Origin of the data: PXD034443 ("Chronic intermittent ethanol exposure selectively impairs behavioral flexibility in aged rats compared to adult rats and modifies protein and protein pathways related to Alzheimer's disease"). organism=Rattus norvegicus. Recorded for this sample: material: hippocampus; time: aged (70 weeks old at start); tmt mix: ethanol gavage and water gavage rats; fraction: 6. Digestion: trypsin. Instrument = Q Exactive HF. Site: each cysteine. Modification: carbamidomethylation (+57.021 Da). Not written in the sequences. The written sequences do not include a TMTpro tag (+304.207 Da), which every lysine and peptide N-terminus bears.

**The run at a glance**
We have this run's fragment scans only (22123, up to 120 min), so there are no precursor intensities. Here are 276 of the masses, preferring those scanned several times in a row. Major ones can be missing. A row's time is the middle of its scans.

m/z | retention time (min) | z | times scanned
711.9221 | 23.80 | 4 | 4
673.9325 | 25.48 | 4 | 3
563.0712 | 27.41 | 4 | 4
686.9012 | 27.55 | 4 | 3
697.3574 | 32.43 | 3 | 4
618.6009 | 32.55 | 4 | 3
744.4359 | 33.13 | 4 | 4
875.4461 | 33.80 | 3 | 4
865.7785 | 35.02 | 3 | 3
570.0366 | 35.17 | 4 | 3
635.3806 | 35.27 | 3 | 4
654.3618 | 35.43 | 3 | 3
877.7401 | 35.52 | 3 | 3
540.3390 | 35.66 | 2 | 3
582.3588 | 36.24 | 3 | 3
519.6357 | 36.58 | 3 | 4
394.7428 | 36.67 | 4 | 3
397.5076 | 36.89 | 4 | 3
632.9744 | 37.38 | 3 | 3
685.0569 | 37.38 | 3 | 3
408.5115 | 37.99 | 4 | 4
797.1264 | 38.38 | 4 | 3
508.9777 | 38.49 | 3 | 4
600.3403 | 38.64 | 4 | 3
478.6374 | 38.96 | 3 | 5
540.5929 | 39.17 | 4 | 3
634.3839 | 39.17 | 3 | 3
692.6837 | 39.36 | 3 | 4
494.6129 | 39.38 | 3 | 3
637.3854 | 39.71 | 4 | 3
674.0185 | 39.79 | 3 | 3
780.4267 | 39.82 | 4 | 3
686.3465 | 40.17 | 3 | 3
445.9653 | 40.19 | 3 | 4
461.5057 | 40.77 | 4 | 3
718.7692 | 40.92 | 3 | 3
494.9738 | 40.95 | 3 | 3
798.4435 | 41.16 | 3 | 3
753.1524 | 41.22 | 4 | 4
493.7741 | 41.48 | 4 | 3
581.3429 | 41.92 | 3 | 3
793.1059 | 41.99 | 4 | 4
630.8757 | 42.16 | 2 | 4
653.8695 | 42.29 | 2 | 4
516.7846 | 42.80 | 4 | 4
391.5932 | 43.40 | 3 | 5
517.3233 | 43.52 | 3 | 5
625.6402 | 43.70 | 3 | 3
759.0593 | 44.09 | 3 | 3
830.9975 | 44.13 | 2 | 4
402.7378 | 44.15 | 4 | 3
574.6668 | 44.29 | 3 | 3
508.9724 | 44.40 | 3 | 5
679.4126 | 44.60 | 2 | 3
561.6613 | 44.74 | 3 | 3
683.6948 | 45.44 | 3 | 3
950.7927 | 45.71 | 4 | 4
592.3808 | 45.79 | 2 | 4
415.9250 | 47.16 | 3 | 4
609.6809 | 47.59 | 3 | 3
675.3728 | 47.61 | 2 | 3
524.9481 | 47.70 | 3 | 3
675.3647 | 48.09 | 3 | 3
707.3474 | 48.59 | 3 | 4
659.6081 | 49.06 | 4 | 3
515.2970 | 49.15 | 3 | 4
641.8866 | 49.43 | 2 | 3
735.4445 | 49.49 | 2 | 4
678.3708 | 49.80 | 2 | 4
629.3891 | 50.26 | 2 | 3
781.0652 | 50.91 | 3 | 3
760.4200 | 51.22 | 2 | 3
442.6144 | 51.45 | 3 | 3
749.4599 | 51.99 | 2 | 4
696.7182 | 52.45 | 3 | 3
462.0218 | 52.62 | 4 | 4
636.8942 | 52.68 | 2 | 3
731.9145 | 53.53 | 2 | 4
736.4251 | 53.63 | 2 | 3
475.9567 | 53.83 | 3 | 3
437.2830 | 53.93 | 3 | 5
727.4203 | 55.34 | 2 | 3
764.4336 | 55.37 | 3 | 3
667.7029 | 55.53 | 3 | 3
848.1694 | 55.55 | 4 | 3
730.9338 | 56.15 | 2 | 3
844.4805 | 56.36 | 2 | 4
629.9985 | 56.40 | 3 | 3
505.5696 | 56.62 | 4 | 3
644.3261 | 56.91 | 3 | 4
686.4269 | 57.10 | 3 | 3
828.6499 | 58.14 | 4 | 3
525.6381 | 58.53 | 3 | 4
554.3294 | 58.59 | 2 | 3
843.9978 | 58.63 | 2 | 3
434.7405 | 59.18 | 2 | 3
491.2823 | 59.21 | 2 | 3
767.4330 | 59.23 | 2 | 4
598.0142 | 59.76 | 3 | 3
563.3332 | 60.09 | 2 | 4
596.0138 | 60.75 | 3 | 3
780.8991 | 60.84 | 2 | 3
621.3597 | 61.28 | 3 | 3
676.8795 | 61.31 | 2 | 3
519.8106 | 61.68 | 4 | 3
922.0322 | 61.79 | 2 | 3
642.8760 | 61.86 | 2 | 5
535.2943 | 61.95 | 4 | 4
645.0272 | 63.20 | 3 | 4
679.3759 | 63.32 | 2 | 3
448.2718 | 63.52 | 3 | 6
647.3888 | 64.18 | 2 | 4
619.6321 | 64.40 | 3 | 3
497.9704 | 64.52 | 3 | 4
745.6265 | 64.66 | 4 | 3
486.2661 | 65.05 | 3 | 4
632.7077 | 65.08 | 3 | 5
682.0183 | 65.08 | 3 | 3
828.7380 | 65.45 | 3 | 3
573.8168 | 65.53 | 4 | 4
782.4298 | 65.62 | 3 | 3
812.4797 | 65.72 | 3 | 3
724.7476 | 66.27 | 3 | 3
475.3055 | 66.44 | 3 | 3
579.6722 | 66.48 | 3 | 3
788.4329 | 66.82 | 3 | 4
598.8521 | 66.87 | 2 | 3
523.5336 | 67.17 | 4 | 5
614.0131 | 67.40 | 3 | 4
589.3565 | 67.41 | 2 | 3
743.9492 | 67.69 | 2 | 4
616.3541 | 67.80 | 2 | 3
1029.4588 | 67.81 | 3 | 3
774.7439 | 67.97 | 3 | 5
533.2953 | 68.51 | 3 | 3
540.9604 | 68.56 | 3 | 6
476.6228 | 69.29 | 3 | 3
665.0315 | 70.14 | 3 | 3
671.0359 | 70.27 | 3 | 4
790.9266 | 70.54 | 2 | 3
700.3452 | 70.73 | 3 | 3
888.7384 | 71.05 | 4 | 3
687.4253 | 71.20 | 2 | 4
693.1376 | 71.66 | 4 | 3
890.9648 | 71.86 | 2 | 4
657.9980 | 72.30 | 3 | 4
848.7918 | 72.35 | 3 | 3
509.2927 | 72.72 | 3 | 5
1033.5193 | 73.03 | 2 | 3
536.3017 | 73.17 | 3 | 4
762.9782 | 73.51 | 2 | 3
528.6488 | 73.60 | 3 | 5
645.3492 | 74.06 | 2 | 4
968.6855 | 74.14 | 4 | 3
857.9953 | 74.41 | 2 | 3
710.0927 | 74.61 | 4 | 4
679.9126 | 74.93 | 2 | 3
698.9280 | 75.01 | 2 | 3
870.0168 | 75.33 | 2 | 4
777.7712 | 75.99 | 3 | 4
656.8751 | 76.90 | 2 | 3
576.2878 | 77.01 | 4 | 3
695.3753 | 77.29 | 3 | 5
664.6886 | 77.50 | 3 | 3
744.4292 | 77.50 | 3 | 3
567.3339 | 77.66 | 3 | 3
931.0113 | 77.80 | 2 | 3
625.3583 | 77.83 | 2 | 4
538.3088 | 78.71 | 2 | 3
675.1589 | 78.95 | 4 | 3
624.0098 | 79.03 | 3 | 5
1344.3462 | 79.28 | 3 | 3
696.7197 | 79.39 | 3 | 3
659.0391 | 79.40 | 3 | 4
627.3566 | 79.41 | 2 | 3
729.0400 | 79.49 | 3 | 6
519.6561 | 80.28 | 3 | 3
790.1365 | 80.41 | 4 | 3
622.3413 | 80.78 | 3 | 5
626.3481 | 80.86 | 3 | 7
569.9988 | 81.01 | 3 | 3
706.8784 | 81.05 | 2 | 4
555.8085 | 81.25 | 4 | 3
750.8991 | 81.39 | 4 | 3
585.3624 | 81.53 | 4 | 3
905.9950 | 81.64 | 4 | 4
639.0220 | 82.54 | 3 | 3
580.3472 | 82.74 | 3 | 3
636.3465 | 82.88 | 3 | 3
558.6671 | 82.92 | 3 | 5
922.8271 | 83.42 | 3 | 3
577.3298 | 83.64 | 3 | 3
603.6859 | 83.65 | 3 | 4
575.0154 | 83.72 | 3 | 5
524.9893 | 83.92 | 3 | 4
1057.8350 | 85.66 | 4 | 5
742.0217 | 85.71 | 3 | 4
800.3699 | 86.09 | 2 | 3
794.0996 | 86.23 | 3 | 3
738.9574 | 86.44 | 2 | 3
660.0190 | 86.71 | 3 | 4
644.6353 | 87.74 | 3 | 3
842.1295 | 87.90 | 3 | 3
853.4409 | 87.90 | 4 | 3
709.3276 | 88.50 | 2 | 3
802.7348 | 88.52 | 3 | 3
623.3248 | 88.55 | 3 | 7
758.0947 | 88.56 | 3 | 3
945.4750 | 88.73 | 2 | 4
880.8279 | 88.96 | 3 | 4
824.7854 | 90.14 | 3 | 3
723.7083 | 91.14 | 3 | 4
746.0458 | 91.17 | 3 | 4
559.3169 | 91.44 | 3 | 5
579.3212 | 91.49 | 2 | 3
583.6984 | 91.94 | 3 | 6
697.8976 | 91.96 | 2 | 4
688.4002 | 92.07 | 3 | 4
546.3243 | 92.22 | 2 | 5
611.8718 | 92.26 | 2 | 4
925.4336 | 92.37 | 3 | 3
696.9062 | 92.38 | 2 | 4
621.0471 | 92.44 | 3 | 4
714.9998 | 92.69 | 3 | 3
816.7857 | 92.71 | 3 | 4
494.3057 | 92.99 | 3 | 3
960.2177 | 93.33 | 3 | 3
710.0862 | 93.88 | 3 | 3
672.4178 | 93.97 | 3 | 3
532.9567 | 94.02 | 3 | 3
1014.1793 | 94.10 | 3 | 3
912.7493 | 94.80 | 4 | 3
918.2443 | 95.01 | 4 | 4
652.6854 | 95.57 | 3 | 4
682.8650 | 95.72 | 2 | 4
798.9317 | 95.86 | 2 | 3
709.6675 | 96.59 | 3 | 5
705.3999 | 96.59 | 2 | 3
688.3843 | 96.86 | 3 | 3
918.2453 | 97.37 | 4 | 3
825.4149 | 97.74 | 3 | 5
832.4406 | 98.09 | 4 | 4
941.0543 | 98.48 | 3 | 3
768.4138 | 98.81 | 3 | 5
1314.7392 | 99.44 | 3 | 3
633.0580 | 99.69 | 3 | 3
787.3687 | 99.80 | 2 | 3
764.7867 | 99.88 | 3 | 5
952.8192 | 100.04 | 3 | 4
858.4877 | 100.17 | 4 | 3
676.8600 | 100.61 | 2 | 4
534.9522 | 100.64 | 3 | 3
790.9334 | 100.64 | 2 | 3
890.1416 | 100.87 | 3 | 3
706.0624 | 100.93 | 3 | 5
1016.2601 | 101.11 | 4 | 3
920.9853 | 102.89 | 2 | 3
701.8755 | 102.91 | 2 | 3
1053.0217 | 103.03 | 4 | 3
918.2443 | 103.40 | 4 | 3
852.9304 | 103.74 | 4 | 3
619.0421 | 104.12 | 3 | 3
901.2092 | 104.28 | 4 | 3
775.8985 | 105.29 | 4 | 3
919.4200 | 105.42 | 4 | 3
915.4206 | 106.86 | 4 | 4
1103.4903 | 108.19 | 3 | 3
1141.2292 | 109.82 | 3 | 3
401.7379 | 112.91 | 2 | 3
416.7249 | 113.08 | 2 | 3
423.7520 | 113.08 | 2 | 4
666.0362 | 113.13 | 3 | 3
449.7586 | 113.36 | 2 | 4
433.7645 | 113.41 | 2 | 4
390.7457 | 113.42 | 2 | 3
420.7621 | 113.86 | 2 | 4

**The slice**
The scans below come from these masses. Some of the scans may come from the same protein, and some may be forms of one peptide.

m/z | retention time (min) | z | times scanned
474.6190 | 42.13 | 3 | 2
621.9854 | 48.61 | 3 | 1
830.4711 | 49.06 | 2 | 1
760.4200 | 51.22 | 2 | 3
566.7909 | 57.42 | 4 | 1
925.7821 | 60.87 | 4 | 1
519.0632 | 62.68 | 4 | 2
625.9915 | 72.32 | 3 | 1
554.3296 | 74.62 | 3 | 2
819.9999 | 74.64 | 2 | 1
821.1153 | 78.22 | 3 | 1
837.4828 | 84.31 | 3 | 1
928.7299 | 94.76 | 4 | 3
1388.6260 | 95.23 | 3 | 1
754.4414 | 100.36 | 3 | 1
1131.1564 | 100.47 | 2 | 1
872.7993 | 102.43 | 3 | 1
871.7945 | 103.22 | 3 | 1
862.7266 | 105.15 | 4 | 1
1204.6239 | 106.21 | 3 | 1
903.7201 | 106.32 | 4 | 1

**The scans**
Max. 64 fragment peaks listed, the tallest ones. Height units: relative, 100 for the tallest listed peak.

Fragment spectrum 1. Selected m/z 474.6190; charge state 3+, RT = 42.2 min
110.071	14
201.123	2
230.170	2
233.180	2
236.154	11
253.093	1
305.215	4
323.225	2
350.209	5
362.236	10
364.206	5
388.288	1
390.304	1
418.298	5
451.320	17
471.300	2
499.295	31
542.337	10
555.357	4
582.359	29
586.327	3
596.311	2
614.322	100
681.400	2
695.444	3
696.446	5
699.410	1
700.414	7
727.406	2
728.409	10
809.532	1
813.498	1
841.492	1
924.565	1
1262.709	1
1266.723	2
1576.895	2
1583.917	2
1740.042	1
Leading candidate: GHDLIMK
Match confidence: 99%
Peak labels: 110.071 is imm. H | 253.093 is int(HD) | 305.215 is whole tag | 362.236 is b1 | 364.206 is b4++ | 451.320 is y1 | 471.300 is a2 | 499.295 is b2 | 582.359 is y2 | 586.327 is a3 | 596.311 is b3-H2O | 614.322 is b3 | 695.444 is y3 | 699.410 is a4 | 727.406 is b4

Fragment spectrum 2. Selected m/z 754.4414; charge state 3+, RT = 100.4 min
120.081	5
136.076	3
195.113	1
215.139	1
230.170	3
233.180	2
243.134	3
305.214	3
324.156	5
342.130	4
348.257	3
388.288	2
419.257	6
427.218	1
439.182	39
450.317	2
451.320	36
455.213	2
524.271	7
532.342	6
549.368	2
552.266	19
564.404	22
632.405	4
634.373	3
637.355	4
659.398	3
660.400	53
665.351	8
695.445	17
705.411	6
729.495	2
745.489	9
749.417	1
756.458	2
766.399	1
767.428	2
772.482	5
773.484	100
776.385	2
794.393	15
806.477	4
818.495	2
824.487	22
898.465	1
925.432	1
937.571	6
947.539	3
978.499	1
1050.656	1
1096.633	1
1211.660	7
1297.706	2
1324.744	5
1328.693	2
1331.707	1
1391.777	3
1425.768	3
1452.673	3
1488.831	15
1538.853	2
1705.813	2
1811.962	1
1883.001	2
Leading candidate: NLQIPPEDLIEMLK
Match confidence: 99%
Peak labels: 195.113 is int(PP) | 215.139 is int(IE-CO) | 243.134 is int(IE) | 305.214 is whole tag | 324.156 is int(PPE) | 342.130 is int(PED) | 419.257 is b1 | 439.182 is int(PPED) | 451.320 is y1 | 455.213 is int(PEDL) | 532.342 is b2 | 552.266 is int(PPEDL) | 564.404 is y2 | 632.405 is a3 | 660.400 is b3 | 665.351 is int(PPEDLI) | 695.445 is y3 | 745.489 is a4 | 756.458 is b4-NH3 | 773.484 is b4 | 806.477 is y4-H2O | 824.487 is y4 | 937.571 is y5 | 1050.656 is y6 | 1096.633 is b7 | 1211.660 is b8 | 1324.744 is b9 | 1391.777 is y9 | 1488.831 is y10

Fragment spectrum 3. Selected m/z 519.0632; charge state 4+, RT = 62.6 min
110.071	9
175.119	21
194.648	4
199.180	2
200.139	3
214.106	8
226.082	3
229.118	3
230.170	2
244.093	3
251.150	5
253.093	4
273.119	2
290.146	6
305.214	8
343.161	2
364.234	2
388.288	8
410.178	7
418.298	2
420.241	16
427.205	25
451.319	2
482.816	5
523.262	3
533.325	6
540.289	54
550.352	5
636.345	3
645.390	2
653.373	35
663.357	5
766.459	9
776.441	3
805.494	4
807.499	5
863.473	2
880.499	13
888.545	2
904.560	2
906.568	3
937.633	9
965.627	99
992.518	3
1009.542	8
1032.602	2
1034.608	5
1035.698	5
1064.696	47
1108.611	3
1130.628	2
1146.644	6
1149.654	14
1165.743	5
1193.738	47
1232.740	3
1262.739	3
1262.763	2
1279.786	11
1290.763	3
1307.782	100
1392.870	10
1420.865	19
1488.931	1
Leading candidate: DLKVENILLHDR
Match confidence: 99%
Peak labels: 110.071 is imm. H | 175.119 is y1 | 214.106 is y3++ | 226.082 is int(EN-H2O) | 229.118 is int(VE) | 244.093 is int(EN) | 251.150 is int(LH) | 253.093 is int(HD) | 273.119 is y2-NH3 | 290.146 is y2 | 305.214 is whole tag | 343.161 is int(VEN) | 364.234 is int(LLH) | 410.178 is y3-NH3 | 420.241 is b1 | 427.205 is y3 | 523.262 is y4-NH3 | 533.325 is b2 | 540.289 is y4 | 636.345 is y5-NH3 | 645.390 is b6-H2O++ | 653.373 is y5 | 766.459 is y6 | 863.473 is y7-NH3 | 880.499 is y7 | 937.633 is a3 | 965.627 is b3 | 992.518 is y8-NH3 | 1009.542 is y8 | 1064.696 is b4 | 1108.611 is y9 | 1165.743 is a5 | 1193.738 is b5 | 1279.786 is a6 | 1290.763 is b6-NH3 | 1307.782 is b6 | 1392.870 is a7 | 1420.865 is b7

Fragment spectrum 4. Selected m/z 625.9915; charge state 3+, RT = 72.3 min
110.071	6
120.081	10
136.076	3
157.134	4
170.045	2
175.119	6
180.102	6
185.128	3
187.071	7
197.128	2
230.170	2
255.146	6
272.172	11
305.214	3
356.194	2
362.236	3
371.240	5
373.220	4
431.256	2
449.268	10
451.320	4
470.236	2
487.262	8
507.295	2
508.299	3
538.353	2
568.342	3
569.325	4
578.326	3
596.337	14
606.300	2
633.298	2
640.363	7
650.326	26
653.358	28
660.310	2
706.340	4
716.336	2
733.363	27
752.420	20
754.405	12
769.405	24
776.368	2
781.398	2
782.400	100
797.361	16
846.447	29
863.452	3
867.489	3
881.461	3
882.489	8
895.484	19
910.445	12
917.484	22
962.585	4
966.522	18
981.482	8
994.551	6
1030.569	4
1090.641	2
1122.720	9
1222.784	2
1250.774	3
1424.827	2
Leading candidate: GSFGELALM(ox)YNTPR
Match confidence: 99%
Peak labels: 120.081 is imm. F | 136.076 is imm. Y | 157.134 is int(LA-CO) | 175.119 is y1 | 185.128 is int(LA) | 187.071 is int(GE) | 255.146 is y2-NH3 | 272.172 is y2 | 305.214 is whole tag | 356.194 is y3-NH3 | 362.236 is b1 | 373.220 is y3 | 431.256 is b2-H2O | 449.268 is b2 | 470.236 is y4-NH3 | 487.262 is y4 | 568.342 is a3 | 578.326 is b3-H2O | 596.337 is b3 | 633.298 is y5-NH3 | 650.326 is y5 | 653.358 is b4 | 733.363 is y6-CH4SO | 754.405 is a5 | 782.400 is b5 | 797.361 is y6 | 846.447 is y7-CH4SO | 867.489 is a6 | 895.484 is b6 | 910.445 is y7 | 917.484 is y8-CH4SO | 966.522 is b7 | 981.482 is y8 | 1030.569 is y9-CH4SO

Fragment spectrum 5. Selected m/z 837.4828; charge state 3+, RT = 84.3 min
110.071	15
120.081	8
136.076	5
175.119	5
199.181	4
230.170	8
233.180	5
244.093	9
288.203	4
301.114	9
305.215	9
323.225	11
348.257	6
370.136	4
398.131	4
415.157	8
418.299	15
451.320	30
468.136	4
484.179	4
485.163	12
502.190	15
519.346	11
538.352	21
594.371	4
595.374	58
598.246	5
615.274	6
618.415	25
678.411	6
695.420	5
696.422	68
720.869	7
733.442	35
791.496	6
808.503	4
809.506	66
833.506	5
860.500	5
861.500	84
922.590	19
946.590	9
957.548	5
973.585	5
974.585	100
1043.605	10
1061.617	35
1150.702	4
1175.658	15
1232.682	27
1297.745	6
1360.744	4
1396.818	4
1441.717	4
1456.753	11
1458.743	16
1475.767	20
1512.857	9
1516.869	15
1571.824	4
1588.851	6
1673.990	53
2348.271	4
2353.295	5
Leading candidate: LTVDQISNGQDLIITGSK
Match confidence: 99%
Peak labels: 244.093 is int(DQ) | 301.114 is int(GQD) | 305.215 is whole tag | 415.157 is int(NGQD) | 418.299 is b1 | 451.320 is y1 | 519.346 is b2 | 538.352 is y2 | 595.374 is y3 | 618.415 is b3 | 678.411 is y4-H2O | 696.422 is y4 | 733.442 is b4 | 791.496 is y5-H2O | 809.506 is y5 | 833.506 is a5 | 861.500 is b5 | 922.590 is y6 | 946.590 is a6 | 974.585 is b6 | 1043.605 is b7-H2O | 1061.617 is b7 | 1150.702 is y8 | 1175.658 is b8 | 1232.682 is b9 | 1360.744 is b10 | 1458.743 is b11-NH3 | 1475.767 is b11 | 1571.824 is b12-NH3 | 1588.851 is b12

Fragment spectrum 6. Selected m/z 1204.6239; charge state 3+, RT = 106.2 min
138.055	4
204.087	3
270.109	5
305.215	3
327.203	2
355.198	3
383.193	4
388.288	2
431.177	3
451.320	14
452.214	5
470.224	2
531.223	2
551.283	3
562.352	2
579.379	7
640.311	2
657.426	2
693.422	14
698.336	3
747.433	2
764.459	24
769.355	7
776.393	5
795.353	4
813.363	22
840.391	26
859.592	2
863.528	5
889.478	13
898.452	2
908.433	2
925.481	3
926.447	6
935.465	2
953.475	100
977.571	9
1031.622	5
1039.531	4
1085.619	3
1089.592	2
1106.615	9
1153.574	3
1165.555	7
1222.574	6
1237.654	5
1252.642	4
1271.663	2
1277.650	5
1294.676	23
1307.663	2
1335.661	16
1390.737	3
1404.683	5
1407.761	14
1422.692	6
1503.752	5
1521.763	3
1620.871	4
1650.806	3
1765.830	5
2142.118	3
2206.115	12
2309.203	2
Leading candidate: GM(ox)MEALPDGLSVEDILNVLGMENVANQK
Match confidence: 50%
Alternative assignments: GMM(ox)EALPDGLSVEDILNVLGMENVANQK (50%)
Peak labels (best match): 270.109 is int(PDG) | 305.215 is whole tag | 327.203 is int(LNV) | 383.193 is int(LPDG) | 431.177 is int(SVED) | 451.320 is y1 | 470.224 is int(PDGLS) | 562.352 is y2-NH3 | 579.379 is y2 | 640.311 is b3 | 693.422 is y3 | 747.433 is y4-NH3 | 764.459 is y4 | 769.355 is b4 | 776.393 is b5-CH4SO | 840.391 is b5 | 863.528 is y5 | 889.478 is b6-CH4SO | 925.481 is a6 | 935.465 is b6-H2O | 953.475 is b6 | 977.571 is y6 | 1089.592 is y7-NH3 | 1106.615 is y7 | 1165.555 is b8 | 1222.574 is b9 | 1237.654 is y8 | 1271.663 is b10-CH4SO | 1277.650 is y9-NH3 | 1294.676 is y9 | 1307.663 is a10 | 1335.661 is b10 | 1390.737 is y10-NH3 | 1404.683 is b11-H2O | 1407.761 is y10 | 1422.692 is b11 | 1503.752 is b12-H2O | 1521.763 is b12 | 1620.871 is y12 | 1650.806 is b13 | 1765.830 is b14

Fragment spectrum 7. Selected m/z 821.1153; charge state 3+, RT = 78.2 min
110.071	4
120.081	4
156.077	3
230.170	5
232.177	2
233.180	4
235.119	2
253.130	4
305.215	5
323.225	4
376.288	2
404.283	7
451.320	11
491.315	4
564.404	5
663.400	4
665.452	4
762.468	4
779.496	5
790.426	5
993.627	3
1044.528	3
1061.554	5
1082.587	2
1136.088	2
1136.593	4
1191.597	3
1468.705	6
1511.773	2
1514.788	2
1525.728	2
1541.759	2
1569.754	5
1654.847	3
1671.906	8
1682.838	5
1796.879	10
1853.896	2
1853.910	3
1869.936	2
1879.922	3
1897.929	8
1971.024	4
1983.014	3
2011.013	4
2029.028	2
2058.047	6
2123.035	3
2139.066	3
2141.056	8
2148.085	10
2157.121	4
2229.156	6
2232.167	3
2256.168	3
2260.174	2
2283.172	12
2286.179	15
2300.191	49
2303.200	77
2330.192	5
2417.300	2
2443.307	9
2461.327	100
Leading candidate: VSPSDRDFMETLNTLK
Match confidence: 99%
Peak labels: 120.081 is imm. F | 305.215 is whole tag | 376.288 is a1 | 404.283 is b1 | 451.320 is y1 | 491.315 is b2 | 564.404 is y2 | 665.452 is y3 | 762.468 is y4-NH3 | 779.496 is y4 | 790.426 is b5 | 993.627 is y6 | 1044.528 is b7-NH3 | 1061.554 is b7 | 1191.597 is b8-NH3 | 1468.705 is b10 | 1541.759 is a11 | 1569.754 is b11 | 1654.847 is a12 | 1671.906 is y11 | 1682.838 is b12 | 1796.879 is b13 | 1869.936 is a14 | 1879.922 is b14-H2O | 1897.929 is b14 | 1971.024 is y14 | 1983.014 is a15 | 2011.013 is b15 | 2058.047 is y15 | 2461.327 is parent

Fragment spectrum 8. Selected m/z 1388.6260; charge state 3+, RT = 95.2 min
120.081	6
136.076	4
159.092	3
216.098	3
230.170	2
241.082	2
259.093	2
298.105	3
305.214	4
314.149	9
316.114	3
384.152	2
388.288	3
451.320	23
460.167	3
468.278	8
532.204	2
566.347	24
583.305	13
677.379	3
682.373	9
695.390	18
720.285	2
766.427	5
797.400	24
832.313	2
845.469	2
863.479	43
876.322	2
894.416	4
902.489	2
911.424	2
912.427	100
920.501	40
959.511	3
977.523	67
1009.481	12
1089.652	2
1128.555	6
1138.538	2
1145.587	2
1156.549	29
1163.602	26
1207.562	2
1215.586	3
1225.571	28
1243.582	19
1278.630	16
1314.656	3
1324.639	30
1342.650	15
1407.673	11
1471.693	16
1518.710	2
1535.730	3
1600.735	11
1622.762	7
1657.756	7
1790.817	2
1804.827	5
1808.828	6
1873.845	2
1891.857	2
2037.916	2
Leading candidate: YDVDDPFSVEEGFSYATEGESQEDWGGPAEDK
Match confidence: 99%
Peak labels: 120.081 is imm. F | 136.076 is imm. Y | 159.092 is imm. W | 216.098 is int(SQ) | 241.082 is int(EE-H2O) | 259.093 is int(EE) | 298.105 is int(EEG-H2O) | 305.214 is whole tag | 316.114 is int(EEG) | 451.320 is y1 | 460.167 is int(SQED) | 468.278 is b1 | 566.347 is y2 | 583.305 is b2 | 677.379 is y3-H2O | 682.373 is b3 | 695.390 is y3 | 766.427 is y4 | 797.400 is b4 | 845.469 is y5-H2O | 863.479 is y5 | 894.416 is b5-H2O | 902.489 is y6-H2O | 912.427 is b5 | 920.501 is y6 | 959.511 is y7-H2O | 977.523 is y7 | 1009.481 is b6 | 1128.555 is a7 | 1138.538 is b7-H2O | 1145.587 is y8-H2O | 1156.549 is b7 | 1163.602 is y8 | 1215.586 is a8 | 1225.571 is b8-H2O | 1243.582 is b8 | 1278.630 is y9 | 1314.656 is a9 | 1324.639 is b9-H2O | 1342.650 is b9 | 1407.673 is y10 | 1471.693 is b10 | 1518.710 is y11-NH3 | 1535.730 is y11 | 1600.735 is b11 | 1622.762 is y12 | 1657.756 is b12 | 1790.817 is y14-H2O | 1804.827 is b13 | 1808.828 is y14 | 1873.845 is b14-H2O | 1891.857 is b14

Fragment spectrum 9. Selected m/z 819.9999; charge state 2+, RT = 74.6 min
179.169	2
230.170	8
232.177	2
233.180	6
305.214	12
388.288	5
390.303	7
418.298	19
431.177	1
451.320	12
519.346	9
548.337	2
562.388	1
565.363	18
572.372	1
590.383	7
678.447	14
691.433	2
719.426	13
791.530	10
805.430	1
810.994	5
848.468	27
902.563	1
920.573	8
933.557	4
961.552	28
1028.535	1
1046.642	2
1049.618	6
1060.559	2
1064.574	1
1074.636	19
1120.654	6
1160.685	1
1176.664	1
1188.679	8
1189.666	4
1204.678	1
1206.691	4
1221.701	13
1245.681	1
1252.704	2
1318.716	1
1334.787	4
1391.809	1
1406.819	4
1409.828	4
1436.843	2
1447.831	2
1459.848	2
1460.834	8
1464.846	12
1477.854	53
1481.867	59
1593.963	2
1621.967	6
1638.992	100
Leading candidate: LTAEELLNK
Match confidence: 99%
Peak labels: 305.214 is whole tag | 390.303 is a1 | 418.298 is b1 | 431.177 is int(TAEE) | 451.320 is y1 | 519.346 is b2 | 548.337 is y2-NH3 | 562.388 is a3 | 565.363 is y2 | 572.372 is b3-H2O | 590.383 is b3 | 678.447 is y3 | 691.433 is a4 | 719.426 is b4 | 791.530 is y4 | 810.994 is parent-H2O++ | 848.468 is b5 | 902.563 is y5-H2O | 920.573 is y5 | 933.557 is a6 | 961.552 is b6 | 1046.642 is a7 | 1049.618 is y6 | 1074.636 is b7 | 1120.654 is y7 | 1160.685 is a8 | 1188.679 is b8 | 1204.678 is y8-NH3 | 1221.701 is y8 | 1638.992 is parent

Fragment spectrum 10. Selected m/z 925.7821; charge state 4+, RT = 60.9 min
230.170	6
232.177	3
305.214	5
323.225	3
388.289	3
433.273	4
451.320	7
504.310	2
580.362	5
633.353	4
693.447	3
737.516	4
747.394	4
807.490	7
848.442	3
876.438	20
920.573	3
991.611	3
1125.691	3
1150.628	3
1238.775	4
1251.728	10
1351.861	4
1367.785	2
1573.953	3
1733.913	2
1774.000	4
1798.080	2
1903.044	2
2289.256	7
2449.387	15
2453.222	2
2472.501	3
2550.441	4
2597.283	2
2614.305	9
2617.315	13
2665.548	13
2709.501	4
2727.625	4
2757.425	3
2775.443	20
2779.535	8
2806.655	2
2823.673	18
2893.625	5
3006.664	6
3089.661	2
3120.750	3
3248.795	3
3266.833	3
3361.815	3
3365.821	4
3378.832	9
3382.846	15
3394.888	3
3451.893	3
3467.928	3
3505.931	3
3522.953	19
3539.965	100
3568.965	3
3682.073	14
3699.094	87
Leading candidate: QAENEPPSALKENKPYALNLEK
Match confidence: 99%
Peak labels: 305.214 is whole tag | 433.273 is b1 | 451.320 is y1 | 504.310 is b2 | 580.362 is y2 | 633.353 is b3 | 693.447 is y3 | 747.394 is b4 | 807.490 is y4 | 848.442 is a5 | 876.438 is b5 | 920.573 is y5 | 991.611 is y6 | 1251.728 is y8 | 1774.000 is b11 | 1798.080 is y10 | 1903.044 is b12 | 2449.387 is b14 | 2472.501 is y13 | 2709.501 is b16 | 2727.625 is y16 | 2806.655 is y17-H2O | 2893.625 is b18 | 3120.750 is b20

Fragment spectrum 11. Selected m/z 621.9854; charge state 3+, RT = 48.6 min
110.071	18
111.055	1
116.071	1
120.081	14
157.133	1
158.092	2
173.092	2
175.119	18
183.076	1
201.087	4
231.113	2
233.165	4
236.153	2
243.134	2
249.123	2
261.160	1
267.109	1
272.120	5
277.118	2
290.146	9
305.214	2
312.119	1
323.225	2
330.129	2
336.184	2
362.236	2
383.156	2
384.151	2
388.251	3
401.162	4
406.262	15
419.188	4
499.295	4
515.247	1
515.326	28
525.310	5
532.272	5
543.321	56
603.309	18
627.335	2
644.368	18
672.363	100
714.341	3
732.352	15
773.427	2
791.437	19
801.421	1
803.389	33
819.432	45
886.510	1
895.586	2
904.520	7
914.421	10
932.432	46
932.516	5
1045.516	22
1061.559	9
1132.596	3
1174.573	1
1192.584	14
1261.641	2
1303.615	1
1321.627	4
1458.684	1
Leading candidate: THEFIEAEAIEDR
Match confidence: 99%
Peak labels: 110.071 is imm. H | 120.081 is imm. F | 158.092 is y1-NH3 | 173.092 is int(EA-CO) | 175.119 is y1 | 183.076 is int(EA-H2O) | 201.087 is int(EA) | 233.165 is int(FI-CO) | 243.134 is int(IE) | 249.123 is int(EF-CO) | 261.160 is int(FI) | 267.109 is int(HE) | 277.118 is int(EF) | 290.146 is y2 | 305.214 is whole tag | 312.119 is int(EAE-H2O) | 330.129 is int(EAE) | 406.262 is b1 | 419.188 is y3 | 515.247 is y4-NH3 | 515.326 is a2 | 525.310 is b2-H2O | 532.272 is y4 | 543.321 is b2 | 603.309 is y5 | 644.368 is a3 | 672.363 is b3 | 714.341 is y6-H2O | 732.352 is y6 | 791.437 is a4 | 801.421 is b4-H2O | 803.389 is y7 | 819.432 is b4 | 904.520 is a5 | 914.421 is y8-H2O | 932.432 is y8 | 932.516 is b5 | 1045.516 is y9 | 1061.559 is b6 | 1132.596 is b7 | 1174.573 is y10-H2O | 1192.584 is y10 | 1261.641 is b8 | 1303.615 is y11-H2O | 1321.627 is y11 | 1458.684 is y12

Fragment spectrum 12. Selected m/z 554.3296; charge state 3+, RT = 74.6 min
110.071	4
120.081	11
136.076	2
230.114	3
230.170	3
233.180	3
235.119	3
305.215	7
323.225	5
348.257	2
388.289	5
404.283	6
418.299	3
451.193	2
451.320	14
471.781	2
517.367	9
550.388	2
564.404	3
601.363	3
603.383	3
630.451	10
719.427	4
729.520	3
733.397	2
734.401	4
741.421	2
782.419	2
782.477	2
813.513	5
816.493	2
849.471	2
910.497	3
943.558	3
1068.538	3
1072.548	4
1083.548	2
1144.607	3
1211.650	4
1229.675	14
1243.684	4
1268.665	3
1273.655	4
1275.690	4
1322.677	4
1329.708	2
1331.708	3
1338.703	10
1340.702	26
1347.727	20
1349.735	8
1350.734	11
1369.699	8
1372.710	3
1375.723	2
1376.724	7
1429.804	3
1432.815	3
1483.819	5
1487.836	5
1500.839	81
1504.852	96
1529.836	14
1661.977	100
Leading candidate: not identified

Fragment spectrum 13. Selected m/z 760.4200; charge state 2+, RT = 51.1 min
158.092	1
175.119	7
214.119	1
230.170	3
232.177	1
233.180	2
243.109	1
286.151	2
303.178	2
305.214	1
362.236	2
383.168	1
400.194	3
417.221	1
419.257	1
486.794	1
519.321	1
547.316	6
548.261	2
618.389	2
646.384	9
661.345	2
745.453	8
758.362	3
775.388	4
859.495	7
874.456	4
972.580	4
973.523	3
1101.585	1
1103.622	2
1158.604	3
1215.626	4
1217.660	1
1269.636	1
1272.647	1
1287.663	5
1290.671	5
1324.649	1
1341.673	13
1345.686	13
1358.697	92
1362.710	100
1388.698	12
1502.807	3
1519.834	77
Leading candidate: GGQVVNLMNQR
Match confidence: 99%
Peak labels: 158.092 is y1-NH3 | 175.119 is y1 | 286.151 is y2-NH3 | 303.178 is y2 | 305.214 is whole tag | 362.236 is b1 | 400.194 is y3-NH3 | 417.221 is y3 | 419.257 is b2 | 519.321 is a3 | 547.316 is b3 | 548.261 is y4 | 618.389 is a4 | 646.384 is b4 | 661.345 is y5 | 745.453 is b5 | 758.362 is y6-NH3 | 775.388 is y6 | 859.495 is b6 | 874.456 is y7 | 972.580 is b7 | 973.523 is y8 | 1101.585 is y9 | 1103.622 is b8 | 1158.604 is y10 | 1217.660 is b9 | 1519.834 is parent

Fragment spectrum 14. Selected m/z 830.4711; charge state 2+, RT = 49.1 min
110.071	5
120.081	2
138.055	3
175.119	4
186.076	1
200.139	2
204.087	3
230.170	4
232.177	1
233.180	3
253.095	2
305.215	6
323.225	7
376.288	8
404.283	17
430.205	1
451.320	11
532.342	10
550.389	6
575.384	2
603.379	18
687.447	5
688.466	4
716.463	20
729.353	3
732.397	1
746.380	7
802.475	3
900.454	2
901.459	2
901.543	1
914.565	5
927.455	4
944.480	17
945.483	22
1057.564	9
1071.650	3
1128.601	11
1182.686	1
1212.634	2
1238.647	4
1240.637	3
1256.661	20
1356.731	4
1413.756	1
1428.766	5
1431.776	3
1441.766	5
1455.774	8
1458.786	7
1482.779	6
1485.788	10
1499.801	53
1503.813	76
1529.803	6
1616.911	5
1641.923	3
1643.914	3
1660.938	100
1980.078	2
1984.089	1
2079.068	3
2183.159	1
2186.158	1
Leading candidate: VQALPTPTTNGTR
Match confidence: 99%
Peak labels: 175.119 is y1 | 305.215 is whole tag | 376.288 is a1 | 404.283 is b1 | 430.205 is y4-NH3 | 532.342 is b2 | 575.384 is a3 | 603.379 is b3 | 688.466 is a4 | 716.463 is b4 | 729.353 is y7-NH3 | 746.380 is y7 | 914.565 is b6 | 927.455 is y9-NH3 | 944.480 is y9 | 1057.564 is y10 | 1128.601 is y11 | 1238.647 is y12-H2O | 1256.661 is y12

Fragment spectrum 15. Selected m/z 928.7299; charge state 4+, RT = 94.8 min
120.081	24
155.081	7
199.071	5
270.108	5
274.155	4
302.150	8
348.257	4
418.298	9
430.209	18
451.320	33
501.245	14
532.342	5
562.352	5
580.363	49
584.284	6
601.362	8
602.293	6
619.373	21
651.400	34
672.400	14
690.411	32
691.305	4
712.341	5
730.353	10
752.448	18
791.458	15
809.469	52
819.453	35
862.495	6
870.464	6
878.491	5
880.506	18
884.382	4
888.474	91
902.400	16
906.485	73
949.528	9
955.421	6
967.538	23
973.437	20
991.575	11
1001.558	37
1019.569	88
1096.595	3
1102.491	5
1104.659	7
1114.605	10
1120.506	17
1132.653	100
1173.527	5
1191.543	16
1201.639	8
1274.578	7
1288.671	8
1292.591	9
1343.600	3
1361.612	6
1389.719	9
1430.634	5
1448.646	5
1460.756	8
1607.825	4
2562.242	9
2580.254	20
Leading candidate: LGGSAESLIPGFQATQGDAFATSSFSAGTAEK
Match confidence: 99%
Peak labels: 120.081 is imm. F | 155.081 is int(PG) | 302.150 is int(PGF) | 418.298 is b1 | 430.209 is int(PGFQ) | 451.320 is y1 | 501.245 is int(PGFQA) | 532.342 is b3 | 562.352 is y2-H2O | 580.363 is y2 | 601.362 is b4-H2O | 602.293 is int(PGFQAT) | 619.373 is b4 | 651.400 is y3 | 672.400 is b5-H2O | 690.411 is b5 | 752.448 is y4 | 791.458 is y5-H2O | 809.469 is y5 | 819.453 is b6 | 862.495 is y6-H2O | 878.491 is a7 | 880.506 is y6 | 888.474 is b7-H2O | 906.485 is b7 | 949.528 is y7-H2O | 967.538 is y7 | 991.575 is a8 | 1001.558 is b8-H2O | 1019.569 is b8 | 1096.595 is y8-H2O | 1104.659 is a9 | 1114.605 is y8 | 1132.653 is b9 | 1201.639 is y9 | 1288.671 is y10 | 1389.719 is y11 | 1460.756 is y12 | 1607.825 is y13 | 2562.242 is y23-H2O | 2580.254 is y23

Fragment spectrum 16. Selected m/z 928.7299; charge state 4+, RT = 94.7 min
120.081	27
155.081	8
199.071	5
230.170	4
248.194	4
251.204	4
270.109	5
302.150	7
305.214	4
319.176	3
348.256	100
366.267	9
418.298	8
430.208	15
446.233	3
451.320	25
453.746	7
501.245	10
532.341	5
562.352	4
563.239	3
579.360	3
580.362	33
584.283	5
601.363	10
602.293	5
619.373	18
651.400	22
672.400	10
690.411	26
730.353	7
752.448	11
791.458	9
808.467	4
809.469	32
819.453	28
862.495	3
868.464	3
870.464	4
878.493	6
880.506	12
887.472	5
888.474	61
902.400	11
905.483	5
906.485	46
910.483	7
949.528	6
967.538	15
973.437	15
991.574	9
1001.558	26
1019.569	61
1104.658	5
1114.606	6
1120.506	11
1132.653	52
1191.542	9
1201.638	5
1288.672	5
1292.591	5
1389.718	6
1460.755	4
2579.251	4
Same precursor as scan 15 and at about the same time. The peaks in common include that scan's y5, y6, y7, y8, y9, y10, y11 and y12.
Leading candidate: LGGSAESLIPGFQATQGDAFATSSFSAGTAEK
Match confidence: 99%
Peak labels: 120.081 is imm. F | 155.081 is int(PG) | 302.150 is int(PGF) | 305.214 is whole tag | 418.298 is b1 | 430.208 is int(PGFQ) | 451.320 is y1 | 501.245 is int(PGFQA) | 532.341 is b3 | 562.352 is y2-H2O | 580.362 is y2 | 601.363 is b4-H2O | 602.293 is int(PGFQAT) | 619.373 is b4 | 651.400 is y3 | 672.400 is b5-H2O | 690.411 is b5 | 752.448 is y4 | 791.458 is y5-H2O | 809.469 is y5 | 819.453 is b6 | 862.495 is y6-H2O | 878.493 is a7 | 880.506 is y6 | 888.474 is b7-H2O | 906.485 is b7 | 949.528 is y7-H2O | 967.538 is y7 | 991.574 is a8 | 1001.558 is b8-H2O | 1019.569 is b8 | 1104.658 is a9 | 1114.606 is y8 | 1132.653 is b9 | 1201.638 is y9 | 1288.672 is y10 | 1389.718 is y11 | 1460.755 is y12

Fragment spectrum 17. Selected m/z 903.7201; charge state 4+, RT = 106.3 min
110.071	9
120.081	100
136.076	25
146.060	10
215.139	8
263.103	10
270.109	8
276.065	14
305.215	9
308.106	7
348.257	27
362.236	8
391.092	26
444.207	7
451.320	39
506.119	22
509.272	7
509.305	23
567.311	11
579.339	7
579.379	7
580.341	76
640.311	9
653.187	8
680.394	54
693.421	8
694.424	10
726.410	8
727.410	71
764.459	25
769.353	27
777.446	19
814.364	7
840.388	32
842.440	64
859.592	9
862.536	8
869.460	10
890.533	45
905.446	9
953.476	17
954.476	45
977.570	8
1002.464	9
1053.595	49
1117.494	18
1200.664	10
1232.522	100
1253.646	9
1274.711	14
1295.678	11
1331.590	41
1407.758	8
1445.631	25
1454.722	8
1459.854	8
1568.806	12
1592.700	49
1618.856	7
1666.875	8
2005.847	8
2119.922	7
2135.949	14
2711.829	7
Leading candidate: GM(ox)MEALPDGLSVEDILNVLGMENVANQK
Match confidence: 80%
Alternative assignments: GMM(ox)EALPDGLSVEDILNVLGMENVANQK (10%)
Peak labels (best match): 305.215 is whole tag | 362.236 is b1 | 451.320 is y1 | 509.272 is b2 | 579.379 is y2 | 640.311 is b3 | 693.421 is y3 | 764.459 is y4 | 769.353 is b4 | 840.388 is b5 | 953.476 is b6 | 977.570 is y6 | 1407.758 is y10

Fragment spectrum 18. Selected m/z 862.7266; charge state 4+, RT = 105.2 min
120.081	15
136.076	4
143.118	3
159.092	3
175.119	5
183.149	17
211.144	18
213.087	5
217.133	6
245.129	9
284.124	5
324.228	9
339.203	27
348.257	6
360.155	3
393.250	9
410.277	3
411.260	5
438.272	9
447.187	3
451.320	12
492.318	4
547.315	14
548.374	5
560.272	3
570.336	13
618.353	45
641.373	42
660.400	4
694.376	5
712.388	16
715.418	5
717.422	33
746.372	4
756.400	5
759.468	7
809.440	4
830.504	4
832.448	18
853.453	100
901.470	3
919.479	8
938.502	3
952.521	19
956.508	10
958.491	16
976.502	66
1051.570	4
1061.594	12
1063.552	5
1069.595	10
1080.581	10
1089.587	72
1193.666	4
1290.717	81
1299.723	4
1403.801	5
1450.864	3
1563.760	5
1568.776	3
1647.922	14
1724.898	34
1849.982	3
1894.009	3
Leading candidate: GGQAVDSGIPLLSVSDPFIPLQVPDAPGLQR
Match confidence: 99%
Peak labels: 120.081 is imm. F | 175.119 is y1 | 183.149 is int(IP-CO) | 211.144 is int(IP) | 213.087 is int(DP) | 217.133 is int(PF-CO) | 245.129 is int(PF) | 284.124 is int(PDA) | 324.228 is int(IPL) | 339.203 is int(PLQ) | 360.155 is int(DPF) | 411.260 is int(PLLS) | 438.272 is int(PLQV) | 447.187 is int(SDPF) | 547.315 is b3 | 570.336 is y5 | 618.353 is b4 | 641.373 is y6 | 717.422 is b5 | 756.400 is y7 | 832.448 is b6 | 853.453 is y8 | 901.470 is b7-H2O | 919.479 is b7 | 952.521 is y9 | 958.491 is b8-H2O | 976.502 is b8 | 1061.594 is a9 | 1063.552 is y10-NH3 | 1080.581 is y10 | 1089.587 is b9 | 1193.666 is y11 | 1290.717 is y12 | 1299.723 is b11 | 1403.801 is y13 | 1647.922 is y15 | 1849.982 is y17

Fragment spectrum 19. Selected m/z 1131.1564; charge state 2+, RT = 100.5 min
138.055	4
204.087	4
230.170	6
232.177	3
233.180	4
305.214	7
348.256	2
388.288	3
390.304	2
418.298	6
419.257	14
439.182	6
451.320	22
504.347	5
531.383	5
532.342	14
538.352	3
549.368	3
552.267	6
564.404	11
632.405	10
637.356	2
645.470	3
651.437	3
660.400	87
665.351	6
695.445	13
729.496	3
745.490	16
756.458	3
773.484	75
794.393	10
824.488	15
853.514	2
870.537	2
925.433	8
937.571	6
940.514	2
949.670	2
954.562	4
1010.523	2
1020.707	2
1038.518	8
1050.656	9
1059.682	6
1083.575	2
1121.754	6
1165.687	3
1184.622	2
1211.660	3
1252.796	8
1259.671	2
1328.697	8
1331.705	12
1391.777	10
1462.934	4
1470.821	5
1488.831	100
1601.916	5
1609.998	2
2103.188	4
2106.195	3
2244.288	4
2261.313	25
The same neutral mass as scan 2, in a different charge state and at about the same time. Recurring here: scan 2's y1, y2, y3, y4, y5, y6, y9 and y10.
Leading candidate: NLQIPPEDLIEMLK
Match confidence: 99%
Peak labels: 305.214 is whole tag | 419.257 is b1 | 439.182 is int(PPED) | 451.320 is y1 | 504.347 is a2 | 532.342 is b2 | 552.267 is int(PPEDL) | 564.404 is y2 | 632.405 is a3 | 660.400 is b3 | 665.351 is int(PPEDLI) | 695.445 is y3 | 745.490 is a4 | 756.458 is b4-NH3 | 773.484 is b4 | 824.488 is y4 | 853.514 is b5-NH3 | 870.537 is b5 | 937.571 is y5 | 1050.656 is y6 | 1165.687 is y7 | 1211.660 is b8 | 1391.777 is y9 | 1470.821 is y10-H2O | 1488.831 is y10 | 1601.916 is y11 | 2261.313 is parent

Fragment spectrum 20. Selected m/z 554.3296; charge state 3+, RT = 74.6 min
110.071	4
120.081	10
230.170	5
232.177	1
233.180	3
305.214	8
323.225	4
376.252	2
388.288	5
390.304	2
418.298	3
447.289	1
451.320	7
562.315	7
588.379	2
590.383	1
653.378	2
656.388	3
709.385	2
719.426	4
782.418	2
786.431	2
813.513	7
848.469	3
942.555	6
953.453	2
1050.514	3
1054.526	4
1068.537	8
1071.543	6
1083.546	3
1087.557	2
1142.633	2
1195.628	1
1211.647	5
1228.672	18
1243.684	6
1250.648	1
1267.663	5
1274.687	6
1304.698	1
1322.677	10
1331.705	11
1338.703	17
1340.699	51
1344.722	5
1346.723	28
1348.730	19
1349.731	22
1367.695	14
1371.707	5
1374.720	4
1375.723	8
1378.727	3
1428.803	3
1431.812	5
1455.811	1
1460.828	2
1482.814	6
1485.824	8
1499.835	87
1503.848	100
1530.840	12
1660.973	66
Leading candidate: unknown

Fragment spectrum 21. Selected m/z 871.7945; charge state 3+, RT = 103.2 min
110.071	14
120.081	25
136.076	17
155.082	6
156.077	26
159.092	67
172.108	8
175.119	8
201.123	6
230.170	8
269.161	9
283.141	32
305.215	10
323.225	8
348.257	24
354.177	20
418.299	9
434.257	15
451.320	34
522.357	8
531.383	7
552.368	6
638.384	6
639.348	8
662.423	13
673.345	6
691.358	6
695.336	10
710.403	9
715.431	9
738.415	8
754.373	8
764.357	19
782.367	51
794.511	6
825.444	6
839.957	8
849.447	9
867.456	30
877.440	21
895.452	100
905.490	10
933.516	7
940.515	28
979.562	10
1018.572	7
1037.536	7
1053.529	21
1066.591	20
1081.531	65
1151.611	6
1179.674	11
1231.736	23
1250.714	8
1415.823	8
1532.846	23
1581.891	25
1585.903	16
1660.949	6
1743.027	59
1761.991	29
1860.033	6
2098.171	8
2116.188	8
Leading candidate: ETCSLWPGQALSLQVEQLLH
Match confidence: 99%
Peak labels: 110.071 is imm. H | 155.082 is int(PG) | 156.077 is y1 | 159.092 is imm. W | 201.123 is int(SL) | 269.161 is y2 | 283.141 is int(PGQ) | 305.215 is whole tag | 354.177 is int(PGQA) | 434.257 is b1 | 639.348 is y5 | 695.336 is b3 | 738.415 is y6 | 754.373 is a4 | 764.357 is b4-H2O | 782.367 is b4 | 849.447 is y7-NH3 | 867.456 is a5 | 877.440 is b5-H2O | 895.452 is b5 | 979.562 is y8 | 1066.591 is y9 | 1081.531 is b6 | 1179.674 is y10 | 1250.714 is y11 | 1532.846 is y14

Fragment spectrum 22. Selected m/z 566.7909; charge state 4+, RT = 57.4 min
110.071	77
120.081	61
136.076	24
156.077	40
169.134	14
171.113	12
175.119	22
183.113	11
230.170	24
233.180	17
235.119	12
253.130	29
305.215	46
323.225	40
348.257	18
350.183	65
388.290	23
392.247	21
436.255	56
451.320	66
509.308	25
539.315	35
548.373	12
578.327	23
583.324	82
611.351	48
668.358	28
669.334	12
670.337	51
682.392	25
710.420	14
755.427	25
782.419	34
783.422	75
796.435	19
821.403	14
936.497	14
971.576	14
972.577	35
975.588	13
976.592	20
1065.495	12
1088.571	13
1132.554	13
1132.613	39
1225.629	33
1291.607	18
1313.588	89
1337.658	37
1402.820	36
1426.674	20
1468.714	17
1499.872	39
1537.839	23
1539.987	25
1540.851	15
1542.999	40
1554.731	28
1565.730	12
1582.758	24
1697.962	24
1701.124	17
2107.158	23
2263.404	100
Leading candidate: MFVNNEHDLQVCK and a sodium ion in place of a proton (+21.982 Da), position not fixed by the fragments
Match confidence: 90%
Peak labels: 110.071 is imm. H | 120.081 is imm. F | 305.215 is whole tag | 436.255 is b1 | 451.320 is y1 | 583.324 is b2 | 611.351 is y2 | 682.392 is b3 | 710.420 is y3 | 796.435 is b4 | 1088.571 is y6 | 1225.629 is y7 | 1313.588 is b8 | 1337.658 is y8-NH3 | 1426.674 is b9 | 1468.714 is y9 | 1554.731 is b10 | 1565.730 is y10-NH3 | 1582.758 is y10

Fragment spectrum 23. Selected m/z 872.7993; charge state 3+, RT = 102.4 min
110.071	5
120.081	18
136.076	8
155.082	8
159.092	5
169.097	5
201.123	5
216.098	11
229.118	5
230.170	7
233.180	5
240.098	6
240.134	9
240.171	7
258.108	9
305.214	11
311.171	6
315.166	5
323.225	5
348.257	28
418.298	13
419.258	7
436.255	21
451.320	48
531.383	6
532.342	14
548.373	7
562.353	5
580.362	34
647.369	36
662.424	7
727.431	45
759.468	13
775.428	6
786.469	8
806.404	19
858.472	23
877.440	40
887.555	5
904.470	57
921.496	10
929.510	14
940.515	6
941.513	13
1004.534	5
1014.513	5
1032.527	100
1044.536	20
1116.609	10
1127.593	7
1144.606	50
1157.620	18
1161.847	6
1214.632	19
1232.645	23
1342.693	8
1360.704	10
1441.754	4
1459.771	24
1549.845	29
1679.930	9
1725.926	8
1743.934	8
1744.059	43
Leading candidate: NLDQEQLSQVLDAMFEK
Match confidence: 99%
Peak labels: 120.081 is imm. F | 201.123 is int(LS) | 216.098 is int(SQ) | 229.118 is int(LD) | 240.098 is int(QE-H2O) | 258.108 is int(QE) | 305.214 is whole tag | 315.166 is int(SQV) | 419.258 is b1 | 451.320 is y1 | 532.342 is b2 | 562.353 is y2-H2O | 580.362 is y2 | 647.369 is b3 | 727.431 is y3 | 775.428 is b4 | 858.472 is y4 | 904.470 is b5 | 929.510 is y5 | 1004.534 is a6 | 1014.513 is b6-H2O | 1032.527 is b6 | 1044.536 is y6 | 1127.593 is b7-H2O | 1157.620 is y7 | 1214.632 is b8-H2O | 1232.645 is b8 | 1342.693 is b9-H2O | 1360.704 is b9 | 1441.754 is b10-H2O | 1459.771 is b10

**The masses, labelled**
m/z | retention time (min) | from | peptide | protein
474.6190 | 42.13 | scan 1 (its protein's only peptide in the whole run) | GHDLIMK | Dnaja4 (rests on one peptide)
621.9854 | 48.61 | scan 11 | THEFIEAEAIEDR | Sltm
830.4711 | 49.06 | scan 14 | VQALPTPTTNGTR | Kif21a
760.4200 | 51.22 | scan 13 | GGQVVNLMNQR | Aak1
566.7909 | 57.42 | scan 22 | MFVNNEHDLQVCK and a sodium ion in place of a proton (+21.982 Da), position not fixed by the fragments | Aak1
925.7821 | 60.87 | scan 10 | QAENEPPSALKENKPYALNLEK | Scg2
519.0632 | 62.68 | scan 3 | DLKVENILLHDR | Aak1
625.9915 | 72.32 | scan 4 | GSFGELALM(ox)YNTPR | Prkar2a (or a close relative)
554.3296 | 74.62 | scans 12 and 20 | no label | -
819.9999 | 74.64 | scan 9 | LTAEELLNK | Aak1
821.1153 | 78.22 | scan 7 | VSPSDRDFMETLNTLK | Kif21a
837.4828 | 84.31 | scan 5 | LTVDQISNGQDLIITGSK | Kif21a
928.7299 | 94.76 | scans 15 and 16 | LGGSAESLIPGFQATQGDAFATSSFSAGTAEK | Aak1
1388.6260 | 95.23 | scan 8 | YDVDDPFSVEEGFSYATEGESQEDWGGPAEDK | Slc7a14
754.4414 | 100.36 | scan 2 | NLQIPPEDLIEMLK | Scg2
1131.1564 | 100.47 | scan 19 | NLQIPPEDLIEMLK | Scg2
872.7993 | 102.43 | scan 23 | NLDQEQLSQVLDAMFEK | Prkar2a
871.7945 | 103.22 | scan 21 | ETCSLWPGQALSLQVEQLLH | Srm
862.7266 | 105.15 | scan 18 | GGQAVDSGIPLLSVSDPFIPLQVPDAPGLQR | a variant or close relative of Aak1
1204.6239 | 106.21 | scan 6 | GM(ox)MEALPDGLSVEDILNVLGMENVANQK (site uncertain) | Scg2
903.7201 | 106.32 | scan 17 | GM(ox)MEALPDGLSVEDILNVLGMENVANQK (site uncertain) | Scg2

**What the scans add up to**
- Scans 2, 6, 10, 17 and 19: 3 peptides of Secretogranin-2 (Scg2, P10362). These scans cover residues 122-143, 359-372 and 424-451 of its 619 residues.
- Scans 3, 9, 13, 15, 16, 18 and 22: 6 peptides of AP2-associated protein kinase 1 (Aak1, P0C1X8) or of its close relatives.
- Scans 4 and 23: 2 peptides of cAMP-dependent protein kinase type II-alpha regulatory subunit (Prkar2a, P12368). These scans cover residues 139-155 and 201-214 of its 401 residues. 1 of the peptides could also come from a close relative.
- Scans 5, 7 and 14: 3 peptides of Kinesin-like protein KIF21A (Kif21a, D3ZCG2). These scans cover residues 348-363, 891-903 and 1496-1513 of its 1672 residues.